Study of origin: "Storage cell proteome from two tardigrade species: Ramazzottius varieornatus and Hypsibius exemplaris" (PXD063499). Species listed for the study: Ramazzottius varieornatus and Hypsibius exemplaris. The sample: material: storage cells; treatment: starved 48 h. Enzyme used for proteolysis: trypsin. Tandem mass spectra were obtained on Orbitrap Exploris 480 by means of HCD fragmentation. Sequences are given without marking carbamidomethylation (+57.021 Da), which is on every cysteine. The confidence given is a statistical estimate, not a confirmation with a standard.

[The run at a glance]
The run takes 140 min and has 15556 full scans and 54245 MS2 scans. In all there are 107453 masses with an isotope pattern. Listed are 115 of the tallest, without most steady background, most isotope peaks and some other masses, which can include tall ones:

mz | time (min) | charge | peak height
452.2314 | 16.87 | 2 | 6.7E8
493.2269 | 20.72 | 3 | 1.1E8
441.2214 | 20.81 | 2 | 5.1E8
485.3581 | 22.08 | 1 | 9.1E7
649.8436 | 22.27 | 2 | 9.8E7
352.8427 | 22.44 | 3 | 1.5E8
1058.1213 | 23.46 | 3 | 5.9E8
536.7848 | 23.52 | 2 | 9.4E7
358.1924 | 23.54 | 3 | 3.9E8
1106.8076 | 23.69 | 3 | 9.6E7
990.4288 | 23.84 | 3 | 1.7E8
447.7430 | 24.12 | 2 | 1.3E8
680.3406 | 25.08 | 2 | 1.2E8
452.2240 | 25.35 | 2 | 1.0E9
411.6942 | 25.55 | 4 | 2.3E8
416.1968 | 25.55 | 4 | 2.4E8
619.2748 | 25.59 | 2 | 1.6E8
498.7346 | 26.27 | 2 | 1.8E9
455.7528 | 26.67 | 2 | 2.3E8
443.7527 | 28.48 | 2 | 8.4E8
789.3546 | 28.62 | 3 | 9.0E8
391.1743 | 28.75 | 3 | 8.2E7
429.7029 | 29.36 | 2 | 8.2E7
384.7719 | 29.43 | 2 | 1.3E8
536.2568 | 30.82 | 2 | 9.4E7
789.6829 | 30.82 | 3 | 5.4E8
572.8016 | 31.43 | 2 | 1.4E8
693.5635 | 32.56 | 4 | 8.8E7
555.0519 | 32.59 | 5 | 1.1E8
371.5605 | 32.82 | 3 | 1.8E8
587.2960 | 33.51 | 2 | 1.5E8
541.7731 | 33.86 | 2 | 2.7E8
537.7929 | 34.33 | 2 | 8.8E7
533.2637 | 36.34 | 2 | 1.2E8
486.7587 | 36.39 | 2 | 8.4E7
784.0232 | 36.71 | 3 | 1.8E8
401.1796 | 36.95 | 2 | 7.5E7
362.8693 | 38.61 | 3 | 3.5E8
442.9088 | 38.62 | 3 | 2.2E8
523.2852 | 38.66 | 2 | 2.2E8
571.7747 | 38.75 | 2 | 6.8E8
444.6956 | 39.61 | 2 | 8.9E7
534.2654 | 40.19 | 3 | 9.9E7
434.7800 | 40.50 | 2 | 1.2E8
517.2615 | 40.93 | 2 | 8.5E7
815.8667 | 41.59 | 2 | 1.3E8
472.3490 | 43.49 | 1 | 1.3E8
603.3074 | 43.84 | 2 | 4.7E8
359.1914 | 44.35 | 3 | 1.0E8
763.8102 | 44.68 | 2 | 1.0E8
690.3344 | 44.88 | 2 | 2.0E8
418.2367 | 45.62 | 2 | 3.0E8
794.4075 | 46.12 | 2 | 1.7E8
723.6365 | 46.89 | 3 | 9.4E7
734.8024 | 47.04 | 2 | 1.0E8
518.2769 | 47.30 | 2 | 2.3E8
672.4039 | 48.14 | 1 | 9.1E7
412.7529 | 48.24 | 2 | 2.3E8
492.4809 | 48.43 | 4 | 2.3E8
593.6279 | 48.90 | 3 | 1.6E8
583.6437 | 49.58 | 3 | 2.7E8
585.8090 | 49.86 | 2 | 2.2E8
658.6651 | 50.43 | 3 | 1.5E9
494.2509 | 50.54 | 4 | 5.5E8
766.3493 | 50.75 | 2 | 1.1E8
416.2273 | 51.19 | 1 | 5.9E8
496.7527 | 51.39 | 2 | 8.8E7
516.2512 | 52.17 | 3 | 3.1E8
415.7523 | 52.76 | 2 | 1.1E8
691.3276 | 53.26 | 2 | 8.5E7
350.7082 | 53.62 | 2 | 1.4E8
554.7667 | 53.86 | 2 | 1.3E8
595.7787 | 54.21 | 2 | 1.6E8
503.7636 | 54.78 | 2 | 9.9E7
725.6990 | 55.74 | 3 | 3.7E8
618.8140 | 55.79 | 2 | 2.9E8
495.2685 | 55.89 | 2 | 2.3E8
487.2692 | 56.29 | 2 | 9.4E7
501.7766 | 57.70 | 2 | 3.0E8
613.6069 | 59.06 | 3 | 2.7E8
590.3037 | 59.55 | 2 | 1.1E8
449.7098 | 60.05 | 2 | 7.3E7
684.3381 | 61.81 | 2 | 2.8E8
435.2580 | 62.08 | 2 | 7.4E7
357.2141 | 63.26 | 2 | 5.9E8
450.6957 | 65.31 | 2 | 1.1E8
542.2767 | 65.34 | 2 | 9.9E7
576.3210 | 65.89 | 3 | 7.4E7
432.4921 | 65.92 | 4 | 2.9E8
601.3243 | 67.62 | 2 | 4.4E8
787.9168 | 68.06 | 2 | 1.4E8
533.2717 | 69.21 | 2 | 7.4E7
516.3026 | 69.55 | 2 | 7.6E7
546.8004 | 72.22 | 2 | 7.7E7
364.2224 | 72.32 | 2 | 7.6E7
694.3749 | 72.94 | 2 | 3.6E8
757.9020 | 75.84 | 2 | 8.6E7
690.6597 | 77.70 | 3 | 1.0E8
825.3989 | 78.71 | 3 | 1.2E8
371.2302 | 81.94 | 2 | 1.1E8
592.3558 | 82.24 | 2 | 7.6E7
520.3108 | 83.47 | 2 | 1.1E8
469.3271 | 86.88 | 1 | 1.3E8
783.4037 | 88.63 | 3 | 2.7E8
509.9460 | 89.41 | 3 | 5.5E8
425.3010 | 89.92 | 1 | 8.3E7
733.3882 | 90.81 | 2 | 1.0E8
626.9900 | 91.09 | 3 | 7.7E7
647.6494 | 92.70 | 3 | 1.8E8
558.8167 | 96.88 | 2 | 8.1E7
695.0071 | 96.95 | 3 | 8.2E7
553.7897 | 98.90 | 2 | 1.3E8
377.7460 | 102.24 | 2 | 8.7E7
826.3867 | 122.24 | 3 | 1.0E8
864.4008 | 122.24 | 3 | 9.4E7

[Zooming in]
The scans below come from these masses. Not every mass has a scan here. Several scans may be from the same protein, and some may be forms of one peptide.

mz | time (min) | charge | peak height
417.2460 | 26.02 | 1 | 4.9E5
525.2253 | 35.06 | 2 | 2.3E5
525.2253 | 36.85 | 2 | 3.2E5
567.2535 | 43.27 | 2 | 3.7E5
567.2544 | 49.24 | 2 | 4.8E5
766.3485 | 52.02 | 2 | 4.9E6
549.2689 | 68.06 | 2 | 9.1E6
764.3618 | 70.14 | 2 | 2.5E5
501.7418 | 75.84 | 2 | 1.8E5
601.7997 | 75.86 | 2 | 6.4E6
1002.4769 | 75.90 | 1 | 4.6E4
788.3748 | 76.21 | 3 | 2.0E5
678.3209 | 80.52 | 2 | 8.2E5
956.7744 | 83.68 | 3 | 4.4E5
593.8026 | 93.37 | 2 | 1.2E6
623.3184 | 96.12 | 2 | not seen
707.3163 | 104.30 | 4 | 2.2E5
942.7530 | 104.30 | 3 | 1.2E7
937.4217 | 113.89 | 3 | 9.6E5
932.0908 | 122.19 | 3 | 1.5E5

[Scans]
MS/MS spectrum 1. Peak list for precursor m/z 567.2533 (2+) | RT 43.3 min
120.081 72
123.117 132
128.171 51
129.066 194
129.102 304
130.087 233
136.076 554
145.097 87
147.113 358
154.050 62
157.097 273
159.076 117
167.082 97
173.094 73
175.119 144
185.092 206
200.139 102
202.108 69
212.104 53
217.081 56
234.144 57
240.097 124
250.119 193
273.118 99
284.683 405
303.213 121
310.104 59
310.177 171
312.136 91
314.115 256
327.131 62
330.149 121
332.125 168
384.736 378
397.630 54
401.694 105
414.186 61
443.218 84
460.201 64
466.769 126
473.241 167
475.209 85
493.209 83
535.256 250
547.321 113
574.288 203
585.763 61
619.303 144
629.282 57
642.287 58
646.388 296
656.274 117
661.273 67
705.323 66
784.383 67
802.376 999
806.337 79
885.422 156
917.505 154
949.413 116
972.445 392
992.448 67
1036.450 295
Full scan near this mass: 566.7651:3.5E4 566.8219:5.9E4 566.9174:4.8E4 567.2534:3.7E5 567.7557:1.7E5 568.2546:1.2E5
Identified fragments: 802.376 [y6], 136.076 [Imm-Y], 972.445 [y8-64], 147.113 [y1], 129.102 [y1-18], 1036.450 [y8], 157.097 [a2], 314.115 [b3-18], 535.256 [prec-64^2], 130.087 [y1-17], 185.092 [b2], 574.288 [y4], 310.177 [y2], 332.125 [b3], 473.241 [y3], 885.422 [y7-64], 330.149 [PMT internal], 656.274 [PMTYY internal], 949.413 [y7], 401.694 [y6^2], 167.082 [b2-18], 312.136 [PMT-18 internal], 475.209 [y7^2], 493.209 [PMTY internal], 661.273 [b6], 784.383 [y6-18], 705.323 [y5]
Potential peptides: {"PSM[Oxidation]PMTYYK": 0.99}

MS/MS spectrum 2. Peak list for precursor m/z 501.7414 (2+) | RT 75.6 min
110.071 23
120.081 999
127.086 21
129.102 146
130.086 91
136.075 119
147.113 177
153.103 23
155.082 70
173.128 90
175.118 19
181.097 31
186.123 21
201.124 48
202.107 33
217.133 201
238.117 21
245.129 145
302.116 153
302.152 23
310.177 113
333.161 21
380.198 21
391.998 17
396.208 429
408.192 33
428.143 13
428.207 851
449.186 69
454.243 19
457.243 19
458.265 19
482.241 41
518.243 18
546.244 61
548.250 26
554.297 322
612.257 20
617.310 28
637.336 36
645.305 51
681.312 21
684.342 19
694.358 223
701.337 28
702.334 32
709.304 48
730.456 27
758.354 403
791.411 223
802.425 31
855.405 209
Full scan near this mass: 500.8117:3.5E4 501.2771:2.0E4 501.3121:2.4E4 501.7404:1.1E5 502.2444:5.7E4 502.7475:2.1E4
Identified fragments: 120.081 [Imm-F], 428.207 [y7^2], 396.208 [y7-64^2], 758.354 [y6], 554.297 [y4], 791.411 [y7-64], 694.358 [y6-64], 855.405 [y7], 217.133 [a2], 147.113 [y1], 302.116 [PGM[Oxidation] internal], 129.102 [y1-18], 245.129 [b2], 136.075 [Imm-Y], 310.177 [y2], 130.086 [y1-17], 155.082 [PG internal], 449.186 [b4], 546.244 [b5], 709.304 [PGM[Oxidation]PFY internal], 482.241 [b5-64], 637.336 [y5-64], 408.192 [PFY internal], 701.337 [y5], 302.152 [b3], 127.086 [PG-28 internal], 457.243 [y3], 518.243 [a5]
Potential peptides: {"FPGM[Oxidation]PFYK": 0.99}

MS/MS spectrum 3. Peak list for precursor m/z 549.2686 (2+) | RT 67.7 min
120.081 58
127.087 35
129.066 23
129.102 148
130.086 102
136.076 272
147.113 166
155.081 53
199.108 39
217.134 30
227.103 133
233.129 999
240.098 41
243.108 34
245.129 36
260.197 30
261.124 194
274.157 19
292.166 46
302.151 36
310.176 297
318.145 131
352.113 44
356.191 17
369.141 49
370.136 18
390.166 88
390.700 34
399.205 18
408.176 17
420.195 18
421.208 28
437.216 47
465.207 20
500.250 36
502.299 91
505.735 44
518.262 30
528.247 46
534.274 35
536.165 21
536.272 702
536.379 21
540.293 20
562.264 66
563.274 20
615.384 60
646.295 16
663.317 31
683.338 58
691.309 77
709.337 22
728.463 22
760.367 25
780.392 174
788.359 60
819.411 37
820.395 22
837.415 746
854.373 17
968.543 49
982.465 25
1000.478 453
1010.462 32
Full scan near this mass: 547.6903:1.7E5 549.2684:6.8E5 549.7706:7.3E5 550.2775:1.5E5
Identified fragments: 233.129 [a2], 837.415 [y7], 536.272 [y4], 1000.478 [y8], 310.176 [y2], 136.076 [Imm-Y], 261.124 [b2], 780.392 [y6], 147.113 [y1], 129.102 [y1-18], 227.103 [PE internal], 318.145 [b3], 130.086 [y1-17], 390.166 [PEY internal], 562.264 [b5], 788.359 [b7], 683.338 [y5], 120.081 [Imm-F], 155.081 [GP internal], 292.166 [y2-18], 199.108 [PE-28 internal], 819.411 [y7-18], 302.151 [GPF internal], 245.129 [PF internal], 534.274 [a5], 127.087 [GP-28 internal], 390.700 [y6^2], 518.262 [y4-18], 217.134 [PF-28 internal], 421.208 [y3-18], 982.465 [y8-18], 760.367 [a7], 820.395 [y7-17], 399.205 [GPFP internal]
Potential peptides: {"PYGPFPEYK": 0.99}

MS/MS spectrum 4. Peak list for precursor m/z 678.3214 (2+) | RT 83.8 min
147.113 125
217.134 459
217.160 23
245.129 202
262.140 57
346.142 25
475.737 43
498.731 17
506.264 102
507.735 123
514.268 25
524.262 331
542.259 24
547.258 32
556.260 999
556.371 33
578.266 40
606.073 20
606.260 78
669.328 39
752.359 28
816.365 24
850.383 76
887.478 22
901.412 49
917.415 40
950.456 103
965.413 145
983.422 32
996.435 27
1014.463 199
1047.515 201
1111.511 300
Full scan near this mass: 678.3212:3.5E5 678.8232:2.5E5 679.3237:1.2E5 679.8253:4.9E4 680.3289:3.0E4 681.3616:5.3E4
Identified fragments: 556.260 [y9^2], 217.134 [a2], 524.262 [y9-64^2], 1111.511 [y9], 245.129 [b2], 1047.515 [y9-64], 1014.463 [y8], 147.113 [y1], 507.735 [y8^2], 506.264 [y4], 606.260 [PPTM[Oxidation]Y internal], 850.383 [b7], 262.140 [y2], 475.737 [y8-64^2], 917.415 [y7], 669.328 [y5], 547.258 [y9-18^2], 752.359 [y6-64], 346.142 [PTM[Oxidation] internal], 816.365 [y6], 498.731 [y8-18^2]
Potential peptides: {"PFPPTM[Oxidation]YPFDK": 0.99}

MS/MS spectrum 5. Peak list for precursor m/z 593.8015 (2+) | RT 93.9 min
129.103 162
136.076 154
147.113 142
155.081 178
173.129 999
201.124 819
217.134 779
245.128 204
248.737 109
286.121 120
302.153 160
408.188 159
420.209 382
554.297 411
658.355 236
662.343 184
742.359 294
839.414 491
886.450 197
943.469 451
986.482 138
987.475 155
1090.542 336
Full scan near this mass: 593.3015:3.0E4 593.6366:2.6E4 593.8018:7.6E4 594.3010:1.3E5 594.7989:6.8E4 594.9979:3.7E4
Identified fragments: 173.129 [a2], 201.124 [b2], 217.134 [FP-28 internal], 839.414 [y7], 554.297 [y4], 420.209 [y7^2], 742.359 [y6], 245.128 [FP internal], 155.081 [PG internal], 129.103 [y1-18], 302.153 [FPG internal], 136.076 [Imm-Y], 147.113 [y1], 986.482 [y8], 286.121 [PGM internal]
Potential peptides: {"TVFPGMPFYK": 0.99}

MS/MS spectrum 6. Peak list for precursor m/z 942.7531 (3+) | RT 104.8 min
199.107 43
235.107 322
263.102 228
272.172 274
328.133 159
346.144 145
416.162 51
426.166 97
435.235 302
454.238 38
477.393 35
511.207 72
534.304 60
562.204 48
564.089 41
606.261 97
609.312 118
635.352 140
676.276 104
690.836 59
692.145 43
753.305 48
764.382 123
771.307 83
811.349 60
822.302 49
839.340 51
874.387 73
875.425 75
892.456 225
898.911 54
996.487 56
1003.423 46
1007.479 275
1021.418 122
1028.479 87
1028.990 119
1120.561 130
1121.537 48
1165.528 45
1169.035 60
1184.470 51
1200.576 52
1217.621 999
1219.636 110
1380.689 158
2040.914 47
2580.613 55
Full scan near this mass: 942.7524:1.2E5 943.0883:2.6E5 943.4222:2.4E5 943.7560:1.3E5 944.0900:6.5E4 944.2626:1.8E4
Identified fragments: 1217.621 [y10], 235.107 [a2], 435.235 [y3], 1007.479 [y8], 272.172 [y2], 263.102 [b2], 892.456 [y7], 328.133 [PTM[Oxidation]-18 internal], 1380.689 [y11], 346.144 [PTM[Oxidation] internal], 635.352 [y5], 1120.561 [y9], 1028.990 [y17^2+i], 609.312 [y10^2], 676.276 [PYGPNM[Oxidation] internal], 606.261 [b5-18], 426.166 [b3], 1028.479 [y17^2], 771.307 [b6], 875.425 [y7-17], 534.304 [y4], 690.836 [y11^2], 416.162 [GPNM[Oxidation] internal], 199.107 [PT internal]
Potential peptides: {"DFYPTM[Oxidation]PYGPNM[Oxidation]YPLDQETVYPR": 0.99}

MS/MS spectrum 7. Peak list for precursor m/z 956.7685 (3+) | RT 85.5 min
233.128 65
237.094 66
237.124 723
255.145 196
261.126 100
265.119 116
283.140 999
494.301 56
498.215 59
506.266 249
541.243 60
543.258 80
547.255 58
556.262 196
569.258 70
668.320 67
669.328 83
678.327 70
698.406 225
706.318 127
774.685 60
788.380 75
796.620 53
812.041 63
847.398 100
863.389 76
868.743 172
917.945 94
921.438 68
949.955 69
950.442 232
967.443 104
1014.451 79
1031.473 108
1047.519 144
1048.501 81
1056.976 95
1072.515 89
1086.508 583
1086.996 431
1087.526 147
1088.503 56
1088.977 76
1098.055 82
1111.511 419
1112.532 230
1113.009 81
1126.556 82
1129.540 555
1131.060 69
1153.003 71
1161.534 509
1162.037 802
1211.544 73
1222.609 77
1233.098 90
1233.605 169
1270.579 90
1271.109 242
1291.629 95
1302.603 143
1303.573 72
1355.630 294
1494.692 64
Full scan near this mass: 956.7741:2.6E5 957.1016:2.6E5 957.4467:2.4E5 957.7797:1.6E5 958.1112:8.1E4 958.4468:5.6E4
Relative to scan 4, the neutral mass is about 1512.66 Da heavier. Shared peaks include scan 4's y4, y5, y8, y9 and y9^2.
Identified fragments: 283.140 [PGQ internal], 1162.037 [y19^2+i], 237.124 [a2], 1129.540 [y19-64^2], 1161.534 [y19^2], 1111.511 [y9], 1355.630 [y11], 506.266 [y4], 556.262 [y9^2], 868.743 [y22^3], 1047.519 [y9-64], 1302.603 [y22^2], 706.318 [PGQPYY internal], 265.119 [b2], 1031.473 [y17^2], 967.443 [b17-18^2], 917.945 [y16-64^2], 669.328 [y5], 1113.009 [y18^2], 543.258 [PGQPY internal], 1014.451 [y8], 1153.003 [y19-17^2], 678.327 [y11^2], 949.955 [y16^2], 921.438 [y15^2], 547.255 [b5]
Potential peptides: {"TYPGQPYYGPM[Oxidation]NKPFPPTM[Oxidation]YPFDK": 0.90}

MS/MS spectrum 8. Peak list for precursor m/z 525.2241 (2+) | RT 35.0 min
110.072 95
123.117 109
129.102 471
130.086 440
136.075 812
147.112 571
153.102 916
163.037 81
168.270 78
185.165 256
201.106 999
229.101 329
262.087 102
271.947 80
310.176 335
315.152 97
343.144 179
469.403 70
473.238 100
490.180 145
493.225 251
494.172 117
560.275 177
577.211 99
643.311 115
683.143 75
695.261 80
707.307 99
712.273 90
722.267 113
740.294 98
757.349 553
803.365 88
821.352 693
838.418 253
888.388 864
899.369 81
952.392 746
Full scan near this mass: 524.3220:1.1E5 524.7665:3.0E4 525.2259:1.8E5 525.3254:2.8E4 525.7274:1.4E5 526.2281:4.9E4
Identified fragments: 201.106 [a2], 888.388 [y7-64], 136.075 [Imm-Y], 952.392 [y7], 821.352 [y6], 147.112 [y1], 757.349 [y6-64], 129.102 [y1-18], 130.086 [y1-17], 310.176 [y2], 229.101 [b2], 493.225 [prec-64^2], 343.144 [b3], 560.275 [y4], 490.180 [b4], 643.311 [y5-64], 722.267 [b6-18], 262.087 [NM[Oxidation] internal], 473.238 [y3], 707.307 [y5], 577.211 [b5], 315.152 [a3]
Potential peptides: {"PMNM[Oxidation]SYYK": 0.99}

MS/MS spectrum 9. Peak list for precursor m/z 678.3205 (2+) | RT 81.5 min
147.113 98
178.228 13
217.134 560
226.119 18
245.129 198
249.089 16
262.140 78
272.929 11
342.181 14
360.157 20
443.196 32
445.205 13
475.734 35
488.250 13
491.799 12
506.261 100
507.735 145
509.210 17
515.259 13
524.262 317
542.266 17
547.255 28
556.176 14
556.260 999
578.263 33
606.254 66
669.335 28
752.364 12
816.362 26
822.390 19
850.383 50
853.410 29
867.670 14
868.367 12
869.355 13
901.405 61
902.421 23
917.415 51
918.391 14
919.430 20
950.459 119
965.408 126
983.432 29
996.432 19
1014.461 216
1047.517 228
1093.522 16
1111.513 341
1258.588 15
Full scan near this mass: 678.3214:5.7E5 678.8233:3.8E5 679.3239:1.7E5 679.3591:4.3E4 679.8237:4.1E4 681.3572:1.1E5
The same precursor as scan 4, but 2 min earlier. Shared peaks include that scan's y2, y4, y6, y7, y8, y8^2, y9 and y9^2.
Identified fragments: 556.260 [y9^2], 217.134 [a2], 1111.513 [y9], 524.262 [y9-64^2], 1047.517 [y9-64], 1014.461 [y8], 245.129 [b2], 507.735 [y8^2], 950.459 [y8-64], 506.261 [y4], 147.113 [y1], 262.140 [y2], 917.415 [y7], 850.383 [b7], 475.734 [y8-64^2], 443.196 [PPTM[Oxidation] internal], 853.410 [y7-64], 547.255 [y9-18^2], 816.362 [y6], 360.157 [PFD internal], 822.390 [a7], 509.210 [PTM[Oxidation]Y internal], 249.089 [TM[Oxidation] internal], 1258.588 [y10], 342.181 [b3], 488.250 [y4-18], 752.364 [y6-64]
Potential peptides: {"PFPPTM[Oxidation]YPFDK": 0.99}

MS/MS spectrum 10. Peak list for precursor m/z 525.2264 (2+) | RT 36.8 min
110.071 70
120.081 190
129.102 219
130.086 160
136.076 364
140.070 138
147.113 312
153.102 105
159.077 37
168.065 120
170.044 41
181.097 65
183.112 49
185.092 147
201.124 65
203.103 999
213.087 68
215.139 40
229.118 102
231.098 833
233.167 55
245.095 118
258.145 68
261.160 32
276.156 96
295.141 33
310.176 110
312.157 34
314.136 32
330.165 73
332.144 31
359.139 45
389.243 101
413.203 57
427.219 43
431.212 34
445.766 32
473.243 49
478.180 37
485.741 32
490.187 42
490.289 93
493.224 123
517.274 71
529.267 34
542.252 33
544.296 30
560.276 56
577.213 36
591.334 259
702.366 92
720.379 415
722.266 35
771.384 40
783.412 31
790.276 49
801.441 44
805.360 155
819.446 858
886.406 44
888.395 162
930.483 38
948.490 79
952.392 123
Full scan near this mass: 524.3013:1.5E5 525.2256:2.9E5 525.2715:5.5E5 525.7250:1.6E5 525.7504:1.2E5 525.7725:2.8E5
Same precursor as scan 8, but 2 min later. A modification may sit on another residue here, which would move the fragments between the two sites. Recurring here: scan 8's b4, b5, y1, y2, y3, y4 and y7.
Identified fragments: 136.076 [Imm-Y], 147.113 [y1], 129.102 [y1-18], 888.395 [y7-64], 130.086 [y1-17], 805.360 [y6], 952.392 [y7], 493.224 [prec-64^2], 245.095 [b2], 310.176 [y2], 181.097 [b2-64], 560.276 [y4], 473.243 [y3], 359.139 [b3], 490.187 [b4], 577.213 [b5], 722.266 [b6-18], 542.252 [y4-18], 295.141 [b3-64]
Potential peptides: {"PM[Oxidation]NMSYYK": 0.99}

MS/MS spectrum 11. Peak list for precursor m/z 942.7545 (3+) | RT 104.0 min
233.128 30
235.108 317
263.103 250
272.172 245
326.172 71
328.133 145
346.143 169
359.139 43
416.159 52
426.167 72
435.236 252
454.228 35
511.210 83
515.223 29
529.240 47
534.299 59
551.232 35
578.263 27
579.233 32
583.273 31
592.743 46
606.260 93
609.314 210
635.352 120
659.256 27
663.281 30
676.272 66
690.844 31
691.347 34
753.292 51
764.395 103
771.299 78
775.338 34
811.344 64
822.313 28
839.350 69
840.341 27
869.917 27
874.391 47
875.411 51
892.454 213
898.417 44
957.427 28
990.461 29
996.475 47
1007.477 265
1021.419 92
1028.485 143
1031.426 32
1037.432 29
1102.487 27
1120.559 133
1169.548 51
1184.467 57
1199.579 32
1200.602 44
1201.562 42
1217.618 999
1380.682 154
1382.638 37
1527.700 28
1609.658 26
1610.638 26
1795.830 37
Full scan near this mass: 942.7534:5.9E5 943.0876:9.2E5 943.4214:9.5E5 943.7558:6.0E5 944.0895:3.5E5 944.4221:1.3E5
The same precursor as scan 6. Recurring here: that scan's y7, y8, y9, y10, y10^2, y11, y11^2 and y17^2.
Identified fragments: 1217.618 [y10], 235.108 [a2], 1007.477 [y8], 435.236 [y3], 263.103 [b2], 272.172 [y2], 892.454 [y7], 609.314 [y10^2], 346.143 [PTM[Oxidation] internal], 1380.682 [y11], 328.133 [PTM[Oxidation]-18 internal], 1028.485 [y17^2], 1120.559 [y9], 635.352 [y5], 764.395 [y6], 606.260 [b5-18], 771.299 [b6], 426.167 [b3], 326.172 [PLD internal], 534.299 [y4], 416.159 [GPNM[Oxidation] internal], 753.292 [b6-18], 529.240 [PYGPN internal], 996.475 [y17-64^2], 1200.602 [y10-17], 898.417 [y15^2], 359.139 [PNM[Oxidation] internal], 1795.830 [y15], 454.228 [PLDQ internal], 691.347 [y11^2+i], 1031.426 [b8], 690.844 [y11^2], 583.273 [PLDQE internal], 663.281 [PTM[Oxidation]PYG internal], 990.461 [y8-17], 1527.700 [y12], 869.917 [y14^2], 1609.658 [b13]
Potential peptides: {"DFYPTM[Oxidation]PYGPNM[Oxidation]YPLDQETVYPR": 0.99}

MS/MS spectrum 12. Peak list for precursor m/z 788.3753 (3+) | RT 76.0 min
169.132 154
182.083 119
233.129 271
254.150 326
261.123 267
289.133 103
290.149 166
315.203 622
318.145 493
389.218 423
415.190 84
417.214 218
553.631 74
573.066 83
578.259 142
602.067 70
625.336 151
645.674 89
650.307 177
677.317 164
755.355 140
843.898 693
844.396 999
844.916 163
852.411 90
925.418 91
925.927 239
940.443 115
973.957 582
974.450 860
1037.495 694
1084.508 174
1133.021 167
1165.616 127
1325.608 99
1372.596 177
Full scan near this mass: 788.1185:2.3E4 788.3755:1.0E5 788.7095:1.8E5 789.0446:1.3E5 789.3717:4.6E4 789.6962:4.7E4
Identified fragments: 844.396 [y14^2+i], 1037.495 [y9], 843.898 [y14^2], 315.203 [y3], 973.957 [y16^2], 318.145 [PGY internal], 389.218 [a4], 254.150 [b3], 233.129 [YP-28 internal], 261.123 [YP internal], 417.214 [b4], 169.132 [a2], 625.336 [y5], 578.259 [PGYPY internal], 755.355 [y19^3], 940.443 [y8], 289.133 [CK internal]
Potential peptides: {"VPGYPYPYTCKPEGEYFPAK": 0.90}

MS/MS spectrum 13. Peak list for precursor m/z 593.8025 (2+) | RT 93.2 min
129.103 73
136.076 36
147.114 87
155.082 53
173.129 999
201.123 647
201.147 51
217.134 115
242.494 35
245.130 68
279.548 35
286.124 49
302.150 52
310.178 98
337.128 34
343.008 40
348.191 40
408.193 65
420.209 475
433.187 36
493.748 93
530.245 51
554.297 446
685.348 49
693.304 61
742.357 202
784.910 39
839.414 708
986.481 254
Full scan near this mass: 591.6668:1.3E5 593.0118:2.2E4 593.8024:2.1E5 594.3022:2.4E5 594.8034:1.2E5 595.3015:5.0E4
Same precursor as scan 5. The peaks in common include that scan's b2, y1, y4, y6, y7, y7^2 and y8.
Identified fragments: 173.129 [a2], 839.414 [y7], 201.123 [b2], 420.209 [y7^2], 554.297 [y4], 986.481 [y8], 742.357 [y6], 217.134 [FP-28 internal], 310.178 [y2], 493.748 [y8^2], 147.114 [y1], 129.103 [y1-18], 245.130 [FP internal], 408.193 [PFY internal], 693.304 [PGMPFY internal], 155.082 [PG internal], 302.150 [FPG internal], 530.245 [PGMPF internal], 685.348 [y5], 286.124 [PGM internal], 348.191 [b3], 136.076 [Imm-Y], 433.187 [FPGM internal]
Potential peptides: {"TVFPGMPFYK": 0.99}

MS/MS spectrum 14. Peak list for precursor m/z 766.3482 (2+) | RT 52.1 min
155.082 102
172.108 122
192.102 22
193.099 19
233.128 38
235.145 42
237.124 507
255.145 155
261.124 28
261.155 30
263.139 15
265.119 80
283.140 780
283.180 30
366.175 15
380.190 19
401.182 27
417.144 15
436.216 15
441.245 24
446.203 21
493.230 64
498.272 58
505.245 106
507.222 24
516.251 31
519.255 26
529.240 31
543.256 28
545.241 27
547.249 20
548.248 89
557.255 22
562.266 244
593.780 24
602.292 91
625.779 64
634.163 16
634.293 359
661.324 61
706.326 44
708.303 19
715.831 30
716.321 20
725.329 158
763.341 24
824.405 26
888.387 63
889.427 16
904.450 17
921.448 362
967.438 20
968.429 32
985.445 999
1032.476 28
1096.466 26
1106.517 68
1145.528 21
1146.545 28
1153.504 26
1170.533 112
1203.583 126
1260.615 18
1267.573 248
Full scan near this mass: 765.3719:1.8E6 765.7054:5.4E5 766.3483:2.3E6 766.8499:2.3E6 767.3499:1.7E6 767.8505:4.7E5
Relative to scan 7, the neutral mass is about 1336.60 Da lighter. Recurring here: that scan's b2 and b5. Moved by the same mass, divided by the ion's charge: scan 7's y19^2 to 493.230 (y8^2 here), y22^2 to 634.293 (y11^2 here).
Identified fragments: 985.445 [y8], 283.140 [PGQ internal], 237.124 [a2], 921.448 [y8-64], 634.293 [y11^2], 1267.573 [y11], 562.266 [y5], 725.329 [y6], 1203.583 [y11-64], 1170.533 [y10], 505.245 [y4], 155.082 [PG internal], 602.292 [y11-64^2], 265.119 [b2], 493.230 [y8^2], 625.779 [y11-17^2], 888.387 [y7], 233.128 [YP-28 internal], 968.429 [y8-17], 529.240 [b5-18], 261.155 [y2], 715.831 [y12^2], 543.256 [PGQPY internal], 261.124 [YP internal], 545.241 [y5-17], 401.182 [b4-18], 1153.504 [y10-17], 519.255 [a5], 1096.466 [y9-17], 441.245 [y4-64], 557.255 [y9^2], 446.203 [YPGQ internal], 547.249 [b5], 708.303 [y6-17]
Potential peptides: {"TYPGQPYYGPM[Oxidation]NK": 0.98}

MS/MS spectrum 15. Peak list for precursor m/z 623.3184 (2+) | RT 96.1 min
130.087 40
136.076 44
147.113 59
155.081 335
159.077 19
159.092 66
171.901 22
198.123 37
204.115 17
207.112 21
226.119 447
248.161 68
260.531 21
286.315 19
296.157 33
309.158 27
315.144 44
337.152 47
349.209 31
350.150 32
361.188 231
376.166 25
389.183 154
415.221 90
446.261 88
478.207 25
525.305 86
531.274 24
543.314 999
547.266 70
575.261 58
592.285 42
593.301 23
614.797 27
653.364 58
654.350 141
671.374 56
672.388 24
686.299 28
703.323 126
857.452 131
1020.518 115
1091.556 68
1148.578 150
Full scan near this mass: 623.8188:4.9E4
Identified fragments: 543.314 [y5], 226.119 [b3], 155.081 [b2], 361.188 [a4], 389.183 [b4], 1148.578 [y10], 654.350 [y6-17], 857.452 [y7], 703.323 [b6], 1020.518 [y8], 446.261 [y4], 525.305 [y5-18], 547.266 [a5], 248.161 [y2], 1091.556 [y9], 159.092 [Imm-W], 147.113 [y1], 653.364 [y6-18], 575.261 [b5], 671.374 [y6], 136.076 [Imm-Y], 315.144 [WQ internal], 130.087 [y1-17], 198.123 [a3], 350.150 [YW internal], 349.209 [y3], 686.299 [b6-17], 478.207 [YWQ internal]
Potential peptides: {"PGAYWQPPTTK": 0.99}

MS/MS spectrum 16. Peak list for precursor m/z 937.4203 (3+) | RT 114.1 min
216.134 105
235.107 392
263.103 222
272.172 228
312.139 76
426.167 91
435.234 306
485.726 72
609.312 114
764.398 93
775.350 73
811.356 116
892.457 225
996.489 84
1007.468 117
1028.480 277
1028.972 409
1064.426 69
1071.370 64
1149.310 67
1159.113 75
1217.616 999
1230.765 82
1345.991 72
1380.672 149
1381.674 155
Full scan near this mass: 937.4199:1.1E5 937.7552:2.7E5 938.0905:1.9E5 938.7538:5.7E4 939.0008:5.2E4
Compared with scan 6, the neutral mass is about 16.00 Da lighter. Recurring here: that scan's b3, y2, y3, y7, y10, y10^2, y11 and y17^2.
Identified fragments: 1217.616 [y10], 235.107 [a2], 435.234 [y3], 1028.480 [y17^2], 272.172 [y2], 892.457 [y7], 263.103 [b2], 1381.674 [y11+i], 1380.672 [y11], 609.312 [y10^2], 764.398 [y6], 426.167 [b3]
Potential peptides: {"DFYPTMPYGPNM[Oxidation]YPLDQETVYPR": 0.85, "DFYPTM[Oxidation]PYGPNMYPLDQETVYPR": 0.05}

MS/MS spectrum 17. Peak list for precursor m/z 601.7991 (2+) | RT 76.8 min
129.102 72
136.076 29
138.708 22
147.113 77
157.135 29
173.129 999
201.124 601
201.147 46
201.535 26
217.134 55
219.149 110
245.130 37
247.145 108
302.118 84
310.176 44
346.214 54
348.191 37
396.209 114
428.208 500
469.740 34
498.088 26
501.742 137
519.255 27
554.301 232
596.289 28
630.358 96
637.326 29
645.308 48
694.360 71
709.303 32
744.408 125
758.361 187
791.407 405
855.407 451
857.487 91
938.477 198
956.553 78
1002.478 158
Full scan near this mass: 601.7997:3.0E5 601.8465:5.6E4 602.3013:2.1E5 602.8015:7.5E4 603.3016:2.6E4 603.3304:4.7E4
Against scan 13, the neutral mass is about 15.99 Da heavier. Recurring here: scan 13's b2, b3, y1, y2 and y4. Moved by the same mass, divided by the ion's charge: scan 13's y6 to 758.361, y7 to 855.407, y7^2 to 428.208, y8 to 1002.478, y8^2 to 501.742.
Identified fragments: 173.129 [a2], 201.124 [b2], 428.208 [y7^2], 855.407 [y7], 791.407 [y7-64], 554.301 [y4], 938.477 [y8-64], 758.361 [y6], 1002.478 [y8], 501.742 [y8^2], 396.209 [y7-64^2], 219.149 [VF-28 internal], 247.145 [VF internal], 302.118 [PGM[Oxidation] internal], 147.113 [y1], 129.102 [y1-18], 694.360 [y6-64], 217.134 [FP-28 internal], 310.176 [y2], 348.191 [b3], 245.130 [FP internal], 469.740 [y8-64^2], 709.303 [PGM[Oxidation]PFY internal], 136.076 [Imm-Y]
Potential peptides: {"TVFPGM[Oxidation]PFYK": 0.99}

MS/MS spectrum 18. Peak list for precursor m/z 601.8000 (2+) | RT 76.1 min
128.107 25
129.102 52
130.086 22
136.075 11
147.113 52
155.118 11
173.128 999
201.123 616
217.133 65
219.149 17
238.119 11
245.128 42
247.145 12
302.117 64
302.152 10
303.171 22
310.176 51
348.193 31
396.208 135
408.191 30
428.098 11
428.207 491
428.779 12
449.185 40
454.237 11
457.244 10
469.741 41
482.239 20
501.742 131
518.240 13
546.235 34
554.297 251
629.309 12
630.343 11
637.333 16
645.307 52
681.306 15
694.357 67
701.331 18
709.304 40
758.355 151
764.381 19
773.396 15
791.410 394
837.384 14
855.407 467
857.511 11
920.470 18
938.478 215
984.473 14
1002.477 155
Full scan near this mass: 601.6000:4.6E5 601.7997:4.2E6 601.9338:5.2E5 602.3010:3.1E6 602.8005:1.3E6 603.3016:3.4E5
Same precursor as scan 17. Recurring here: that scan's y1, y2, y4, y6, y7, y7^2, y8 and y8^2.
Identified fragments: 173.128 [a2], 201.123 [b2], 428.207 [y7^2], 855.407 [y7], 791.410 [y7-64], 554.297 [y4], 938.478 [y8-64], 1002.477 [y8], 758.355 [y6], 396.208 [y7-64^2], 501.742 [y8^2], 694.357 [y6-64], 217.133 [FP-28 internal], 302.117 [PGM[Oxidation] internal], 129.102 [y1-18], 147.113 [y1], 310.176 [y2], 245.128 [FP internal], 469.741 [y8-64^2], 449.185 [FPGM[Oxidation] internal], 709.304 [PGM[Oxidation]PFY internal], 546.235 [PGM[Oxidation]PF internal], 348.193 [b3], 408.191 [PFY internal], 130.086 [y1-17], 701.331 [y5], 219.149 [VF-28 internal], 637.333 [y5-64], 247.145 [VF internal], 136.075 [Imm-Y], 457.244 [y3], 302.152 [FPG internal]
Potential peptides: {"TVFPGM[Oxidation]PFYK": 0.99}

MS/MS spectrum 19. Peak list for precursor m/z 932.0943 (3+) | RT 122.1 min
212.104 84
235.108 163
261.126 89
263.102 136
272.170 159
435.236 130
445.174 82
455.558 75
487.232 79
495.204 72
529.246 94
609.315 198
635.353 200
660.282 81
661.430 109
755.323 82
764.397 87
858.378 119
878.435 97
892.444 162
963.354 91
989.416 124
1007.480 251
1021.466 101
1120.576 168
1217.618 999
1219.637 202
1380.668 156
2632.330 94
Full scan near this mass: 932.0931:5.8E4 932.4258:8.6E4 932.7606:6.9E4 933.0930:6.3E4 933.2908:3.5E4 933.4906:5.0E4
Relative to scan 16, this peptide measures about 15.98 Da lighter. Shared peaks include that scan's b2, y2, y3, y6, y7, y10, y10^2 and y11.
Identified fragments: 1217.618 [y10], 1007.480 [y8], 635.353 [y5], 609.315 [y10^2], 1120.576 [y9], 235.108 [a2], 892.444 [y7], 272.170 [y2], 1380.668 [y11], 263.102 [b2], 435.236 [y3], 261.126 [YP internal], 764.397 [y6], 212.104 [PN internal], 660.282 [PYGPNM internal]
Potential peptides: {"DFYPTMPYGPNMYPLDQETVYPR": 0.90}

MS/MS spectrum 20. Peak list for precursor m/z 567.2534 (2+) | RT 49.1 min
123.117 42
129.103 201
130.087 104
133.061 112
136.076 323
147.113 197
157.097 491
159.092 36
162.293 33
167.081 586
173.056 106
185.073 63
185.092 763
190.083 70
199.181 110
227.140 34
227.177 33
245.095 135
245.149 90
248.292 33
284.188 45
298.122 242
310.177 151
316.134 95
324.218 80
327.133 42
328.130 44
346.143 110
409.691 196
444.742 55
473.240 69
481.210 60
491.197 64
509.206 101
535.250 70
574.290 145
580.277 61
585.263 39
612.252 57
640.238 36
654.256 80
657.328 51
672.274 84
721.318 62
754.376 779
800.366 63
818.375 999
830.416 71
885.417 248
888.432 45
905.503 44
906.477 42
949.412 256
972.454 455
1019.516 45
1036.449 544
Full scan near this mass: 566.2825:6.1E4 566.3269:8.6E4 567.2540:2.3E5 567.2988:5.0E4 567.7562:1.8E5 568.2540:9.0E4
Same precursor as scan 1, but 6 min later. A modification may sit on another residue here, which would move the fragments between the two sites. The peaks in common include scan 1's b2, y1, y2, y3, y4, y7 and y8.
Identified fragments: 818.375 [y6], 754.376 [y6-64], 185.092 [b2], 167.081 [b2-18], 1036.449 [y8], 157.097 [a2], 972.454 [y8-64], 136.076 [Imm-Y], 949.412 [y7], 885.417 [y7-64], 298.122 [b3-18], 129.103 [y1-18], 147.113 [y1], 409.691 [y6^2], 310.177 [y2], 574.290 [y4], 245.095 [PM[Oxidation] internal], 346.143 [PM[Oxidation]T internal], 130.087 [y1-17], 509.206 [PM[Oxidation]TY internal], 316.134 [b3], 672.274 [PM[Oxidation]TYY internal], 473.240 [y3], 800.366 [y6-18], 721.318 [y5], 657.328 [y5-64], 328.130 [PM[Oxidation]T-18 internal], 327.133 [YY internal]
Potential peptides: {"PSMPM[Oxidation]TYYK": 0.99}

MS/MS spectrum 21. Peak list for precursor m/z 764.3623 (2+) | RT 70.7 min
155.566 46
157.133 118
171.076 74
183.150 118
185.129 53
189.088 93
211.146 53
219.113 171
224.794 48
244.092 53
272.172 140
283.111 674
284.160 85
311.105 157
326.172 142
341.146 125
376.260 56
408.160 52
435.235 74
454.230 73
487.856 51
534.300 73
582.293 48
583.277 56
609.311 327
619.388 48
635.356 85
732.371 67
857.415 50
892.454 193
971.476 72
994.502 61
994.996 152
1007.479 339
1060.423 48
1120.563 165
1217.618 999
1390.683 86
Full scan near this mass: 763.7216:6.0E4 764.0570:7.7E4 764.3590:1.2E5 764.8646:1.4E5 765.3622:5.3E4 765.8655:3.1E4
Against scan 16, this peptide measures about 1282.53 Da lighter. Shared peaks include that scan's y2, y3, y7, y10 and y10^2.
Identified fragments: 1217.618 [y10], 283.111 [a2], 1007.479 [y8], 609.311 [y10^2], 892.454 [y7], 1120.563 [y9], 311.105 [b2], 326.172 [PLD internal], 272.172 [y2], 183.150 [PL-28 internal], 635.356 [y5], 435.235 [y3], 534.300 [y4], 454.230 [PLDQ internal], 211.146 [PL internal], 244.092 [DQ internal], 408.160 [b3]
Potential peptides: {"M[Oxidation]YPLDQETVYPR": 0.99}

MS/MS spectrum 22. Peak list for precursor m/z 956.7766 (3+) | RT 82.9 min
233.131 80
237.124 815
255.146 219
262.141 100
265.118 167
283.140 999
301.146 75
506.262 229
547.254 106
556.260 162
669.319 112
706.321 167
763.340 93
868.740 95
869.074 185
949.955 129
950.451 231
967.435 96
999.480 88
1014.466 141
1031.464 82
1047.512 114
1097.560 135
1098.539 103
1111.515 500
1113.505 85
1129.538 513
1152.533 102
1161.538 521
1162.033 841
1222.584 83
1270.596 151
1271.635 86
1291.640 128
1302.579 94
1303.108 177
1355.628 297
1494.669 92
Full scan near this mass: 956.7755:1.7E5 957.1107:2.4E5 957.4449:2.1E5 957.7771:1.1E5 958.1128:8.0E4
Same precursor as scan 7, but 3 min earlier. Shared peaks include scan 7's y9, y9^2, y11, y16^2, y17^2, y19^2, y22^2 and y22^3.
Identified fragments: 283.140 [PGQ internal], 1162.033 [y19^2+i], 237.124 [a2], 1161.538 [y19^2], 1129.538 [y19-64^2], 1111.515 [y9], 1355.628 [y11], 950.451 [y16^2+i], 506.262 [y4], 869.074 [y22^3+i], 706.321 [PGQPYY internal], 265.118 [b2], 556.260 [y9^2], 1270.596 [y22-64^2], 1014.466 [y8], 949.955 [y16^2], 1291.640 [y11-64], 1047.512 [y9-64], 669.319 [y5], 547.254 [b5], 1152.533 [y19-18^2], 262.141 [y2], 967.435 [b17-18^2], 868.740 [y22^3], 1302.579 [y22^2], 999.480 [y17-64^2], 1031.464 [y17^2]
Potential peptides: {"TYPGQPYYGPM[Oxidation]NKPFPPTM[Oxidation]YPFDK": 0.90}

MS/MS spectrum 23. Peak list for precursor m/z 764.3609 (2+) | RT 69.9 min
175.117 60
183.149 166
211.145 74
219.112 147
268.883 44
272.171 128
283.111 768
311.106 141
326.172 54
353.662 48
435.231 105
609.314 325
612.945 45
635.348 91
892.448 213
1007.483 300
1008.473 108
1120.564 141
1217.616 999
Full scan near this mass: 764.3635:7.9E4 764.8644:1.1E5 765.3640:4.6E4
The same precursor as scan 21. Shared peaks include scan 21's y2, y3, y5, y7, y8, y9, y10 and y10^2.
Identified fragments: 1217.616 [y10], 283.111 [a2], 609.314 [y10^2], 1007.483 [y8], 892.448 [y7], 183.149 [PL-28 internal], 311.106 [b2], 1120.564 [y9], 272.171 [y2], 435.231 [y3], 635.348 [y5], 211.145 [PL internal], 175.117 [y1], 326.172 [PLD internal]
Potential peptides: {"M[Oxidation]YPLDQETVYPR": 0.99}

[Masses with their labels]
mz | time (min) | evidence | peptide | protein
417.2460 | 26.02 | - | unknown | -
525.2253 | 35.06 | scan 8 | PMNM[Oxidation]SYYK | Uncharacterized protein (A0A1D1VWA5)
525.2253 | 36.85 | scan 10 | PM[Oxidation]NMSYYK | Uncharacterized protein (A0A1D1VWA5)
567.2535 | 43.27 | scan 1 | PSM[Oxidation]PMTYYK | Uncharacterized protein (A0A1D1VWA5)
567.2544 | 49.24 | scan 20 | PSMPM[Oxidation]TYYK | Uncharacterized protein (A0A1D1VWA5)
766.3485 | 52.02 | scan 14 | TYPGQPYYGPM[Oxidation]NK | Uncharacterized protein (A0A1D1VWA5)
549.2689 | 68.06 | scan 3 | PYGPFPEYK | Uncharacterized protein (A0A1D1VWA5)
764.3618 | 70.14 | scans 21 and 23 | M[Oxidation]YPLDQETVYPR | Uncharacterized protein (A0A1D1VWA5)
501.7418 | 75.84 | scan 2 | FPGM[Oxidation]PFYK | Uncharacterized protein (A0A1D1VWA5)
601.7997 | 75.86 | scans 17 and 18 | TVFPGM[Oxidation]PFYK | Uncharacterized protein (A0A1D1VWA5)
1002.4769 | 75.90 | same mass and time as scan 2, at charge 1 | FPGM[Oxidation]PFYK | Uncharacterized protein (A0A1D1VWA5)
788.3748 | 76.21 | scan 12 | VPGYPYPYTCKPEGEYFPAK | Uncharacterized protein (A0A1D1VWA5)
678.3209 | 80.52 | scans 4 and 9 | PFPPTM[Oxidation]YPFDK | Uncharacterized protein (A0A1D1VWA5)
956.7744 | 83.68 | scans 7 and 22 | TYPGQPYYGPM[Oxidation]NKPFPPTM[Oxidation]YPFDK | Uncharacterized protein (A0A1D1VWA5)
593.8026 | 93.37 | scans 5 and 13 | TVFPGMPFYK | Uncharacterized protein (A0A1D1VWA5)
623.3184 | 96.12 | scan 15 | PGAYWQPPTTK | Uncharacterized protein (A0A1D1VWA5)
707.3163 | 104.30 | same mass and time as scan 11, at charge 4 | DFYPTM[Oxidation]PYGPNM[Oxidation]YPLDQETVYPR | Uncharacterized protein (A0A1D1VWA5)
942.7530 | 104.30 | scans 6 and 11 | DFYPTM[Oxidation]PYGPNM[Oxidation]YPLDQETVYPR | Uncharacterized protein (A0A1D1VWA5)
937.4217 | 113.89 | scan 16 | DFYPTMPYGPNM[Oxidation]YPLDQETVYPR (site uncertain) | Uncharacterized protein (A0A1D1VWA5)
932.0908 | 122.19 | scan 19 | DFYPTMPYGPNMYPLDQETVYPR | Uncharacterized protein (A0A1D1VWA5)

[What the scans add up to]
- Scans 1, 2, 3, 4, 5, 6, 7, 8, 9, 10, 11, 12, 13, 14, 15, 16, 17, 18, 19, 20, 21, 22 and 23: 12 peptides of Uncharacterized protein (RvY_14811-1, A0A1D1VWA5). These scans cover residues 65-95, 117-124, 158-166, 195-204, 256-302 and 312-320 of its 351 residues.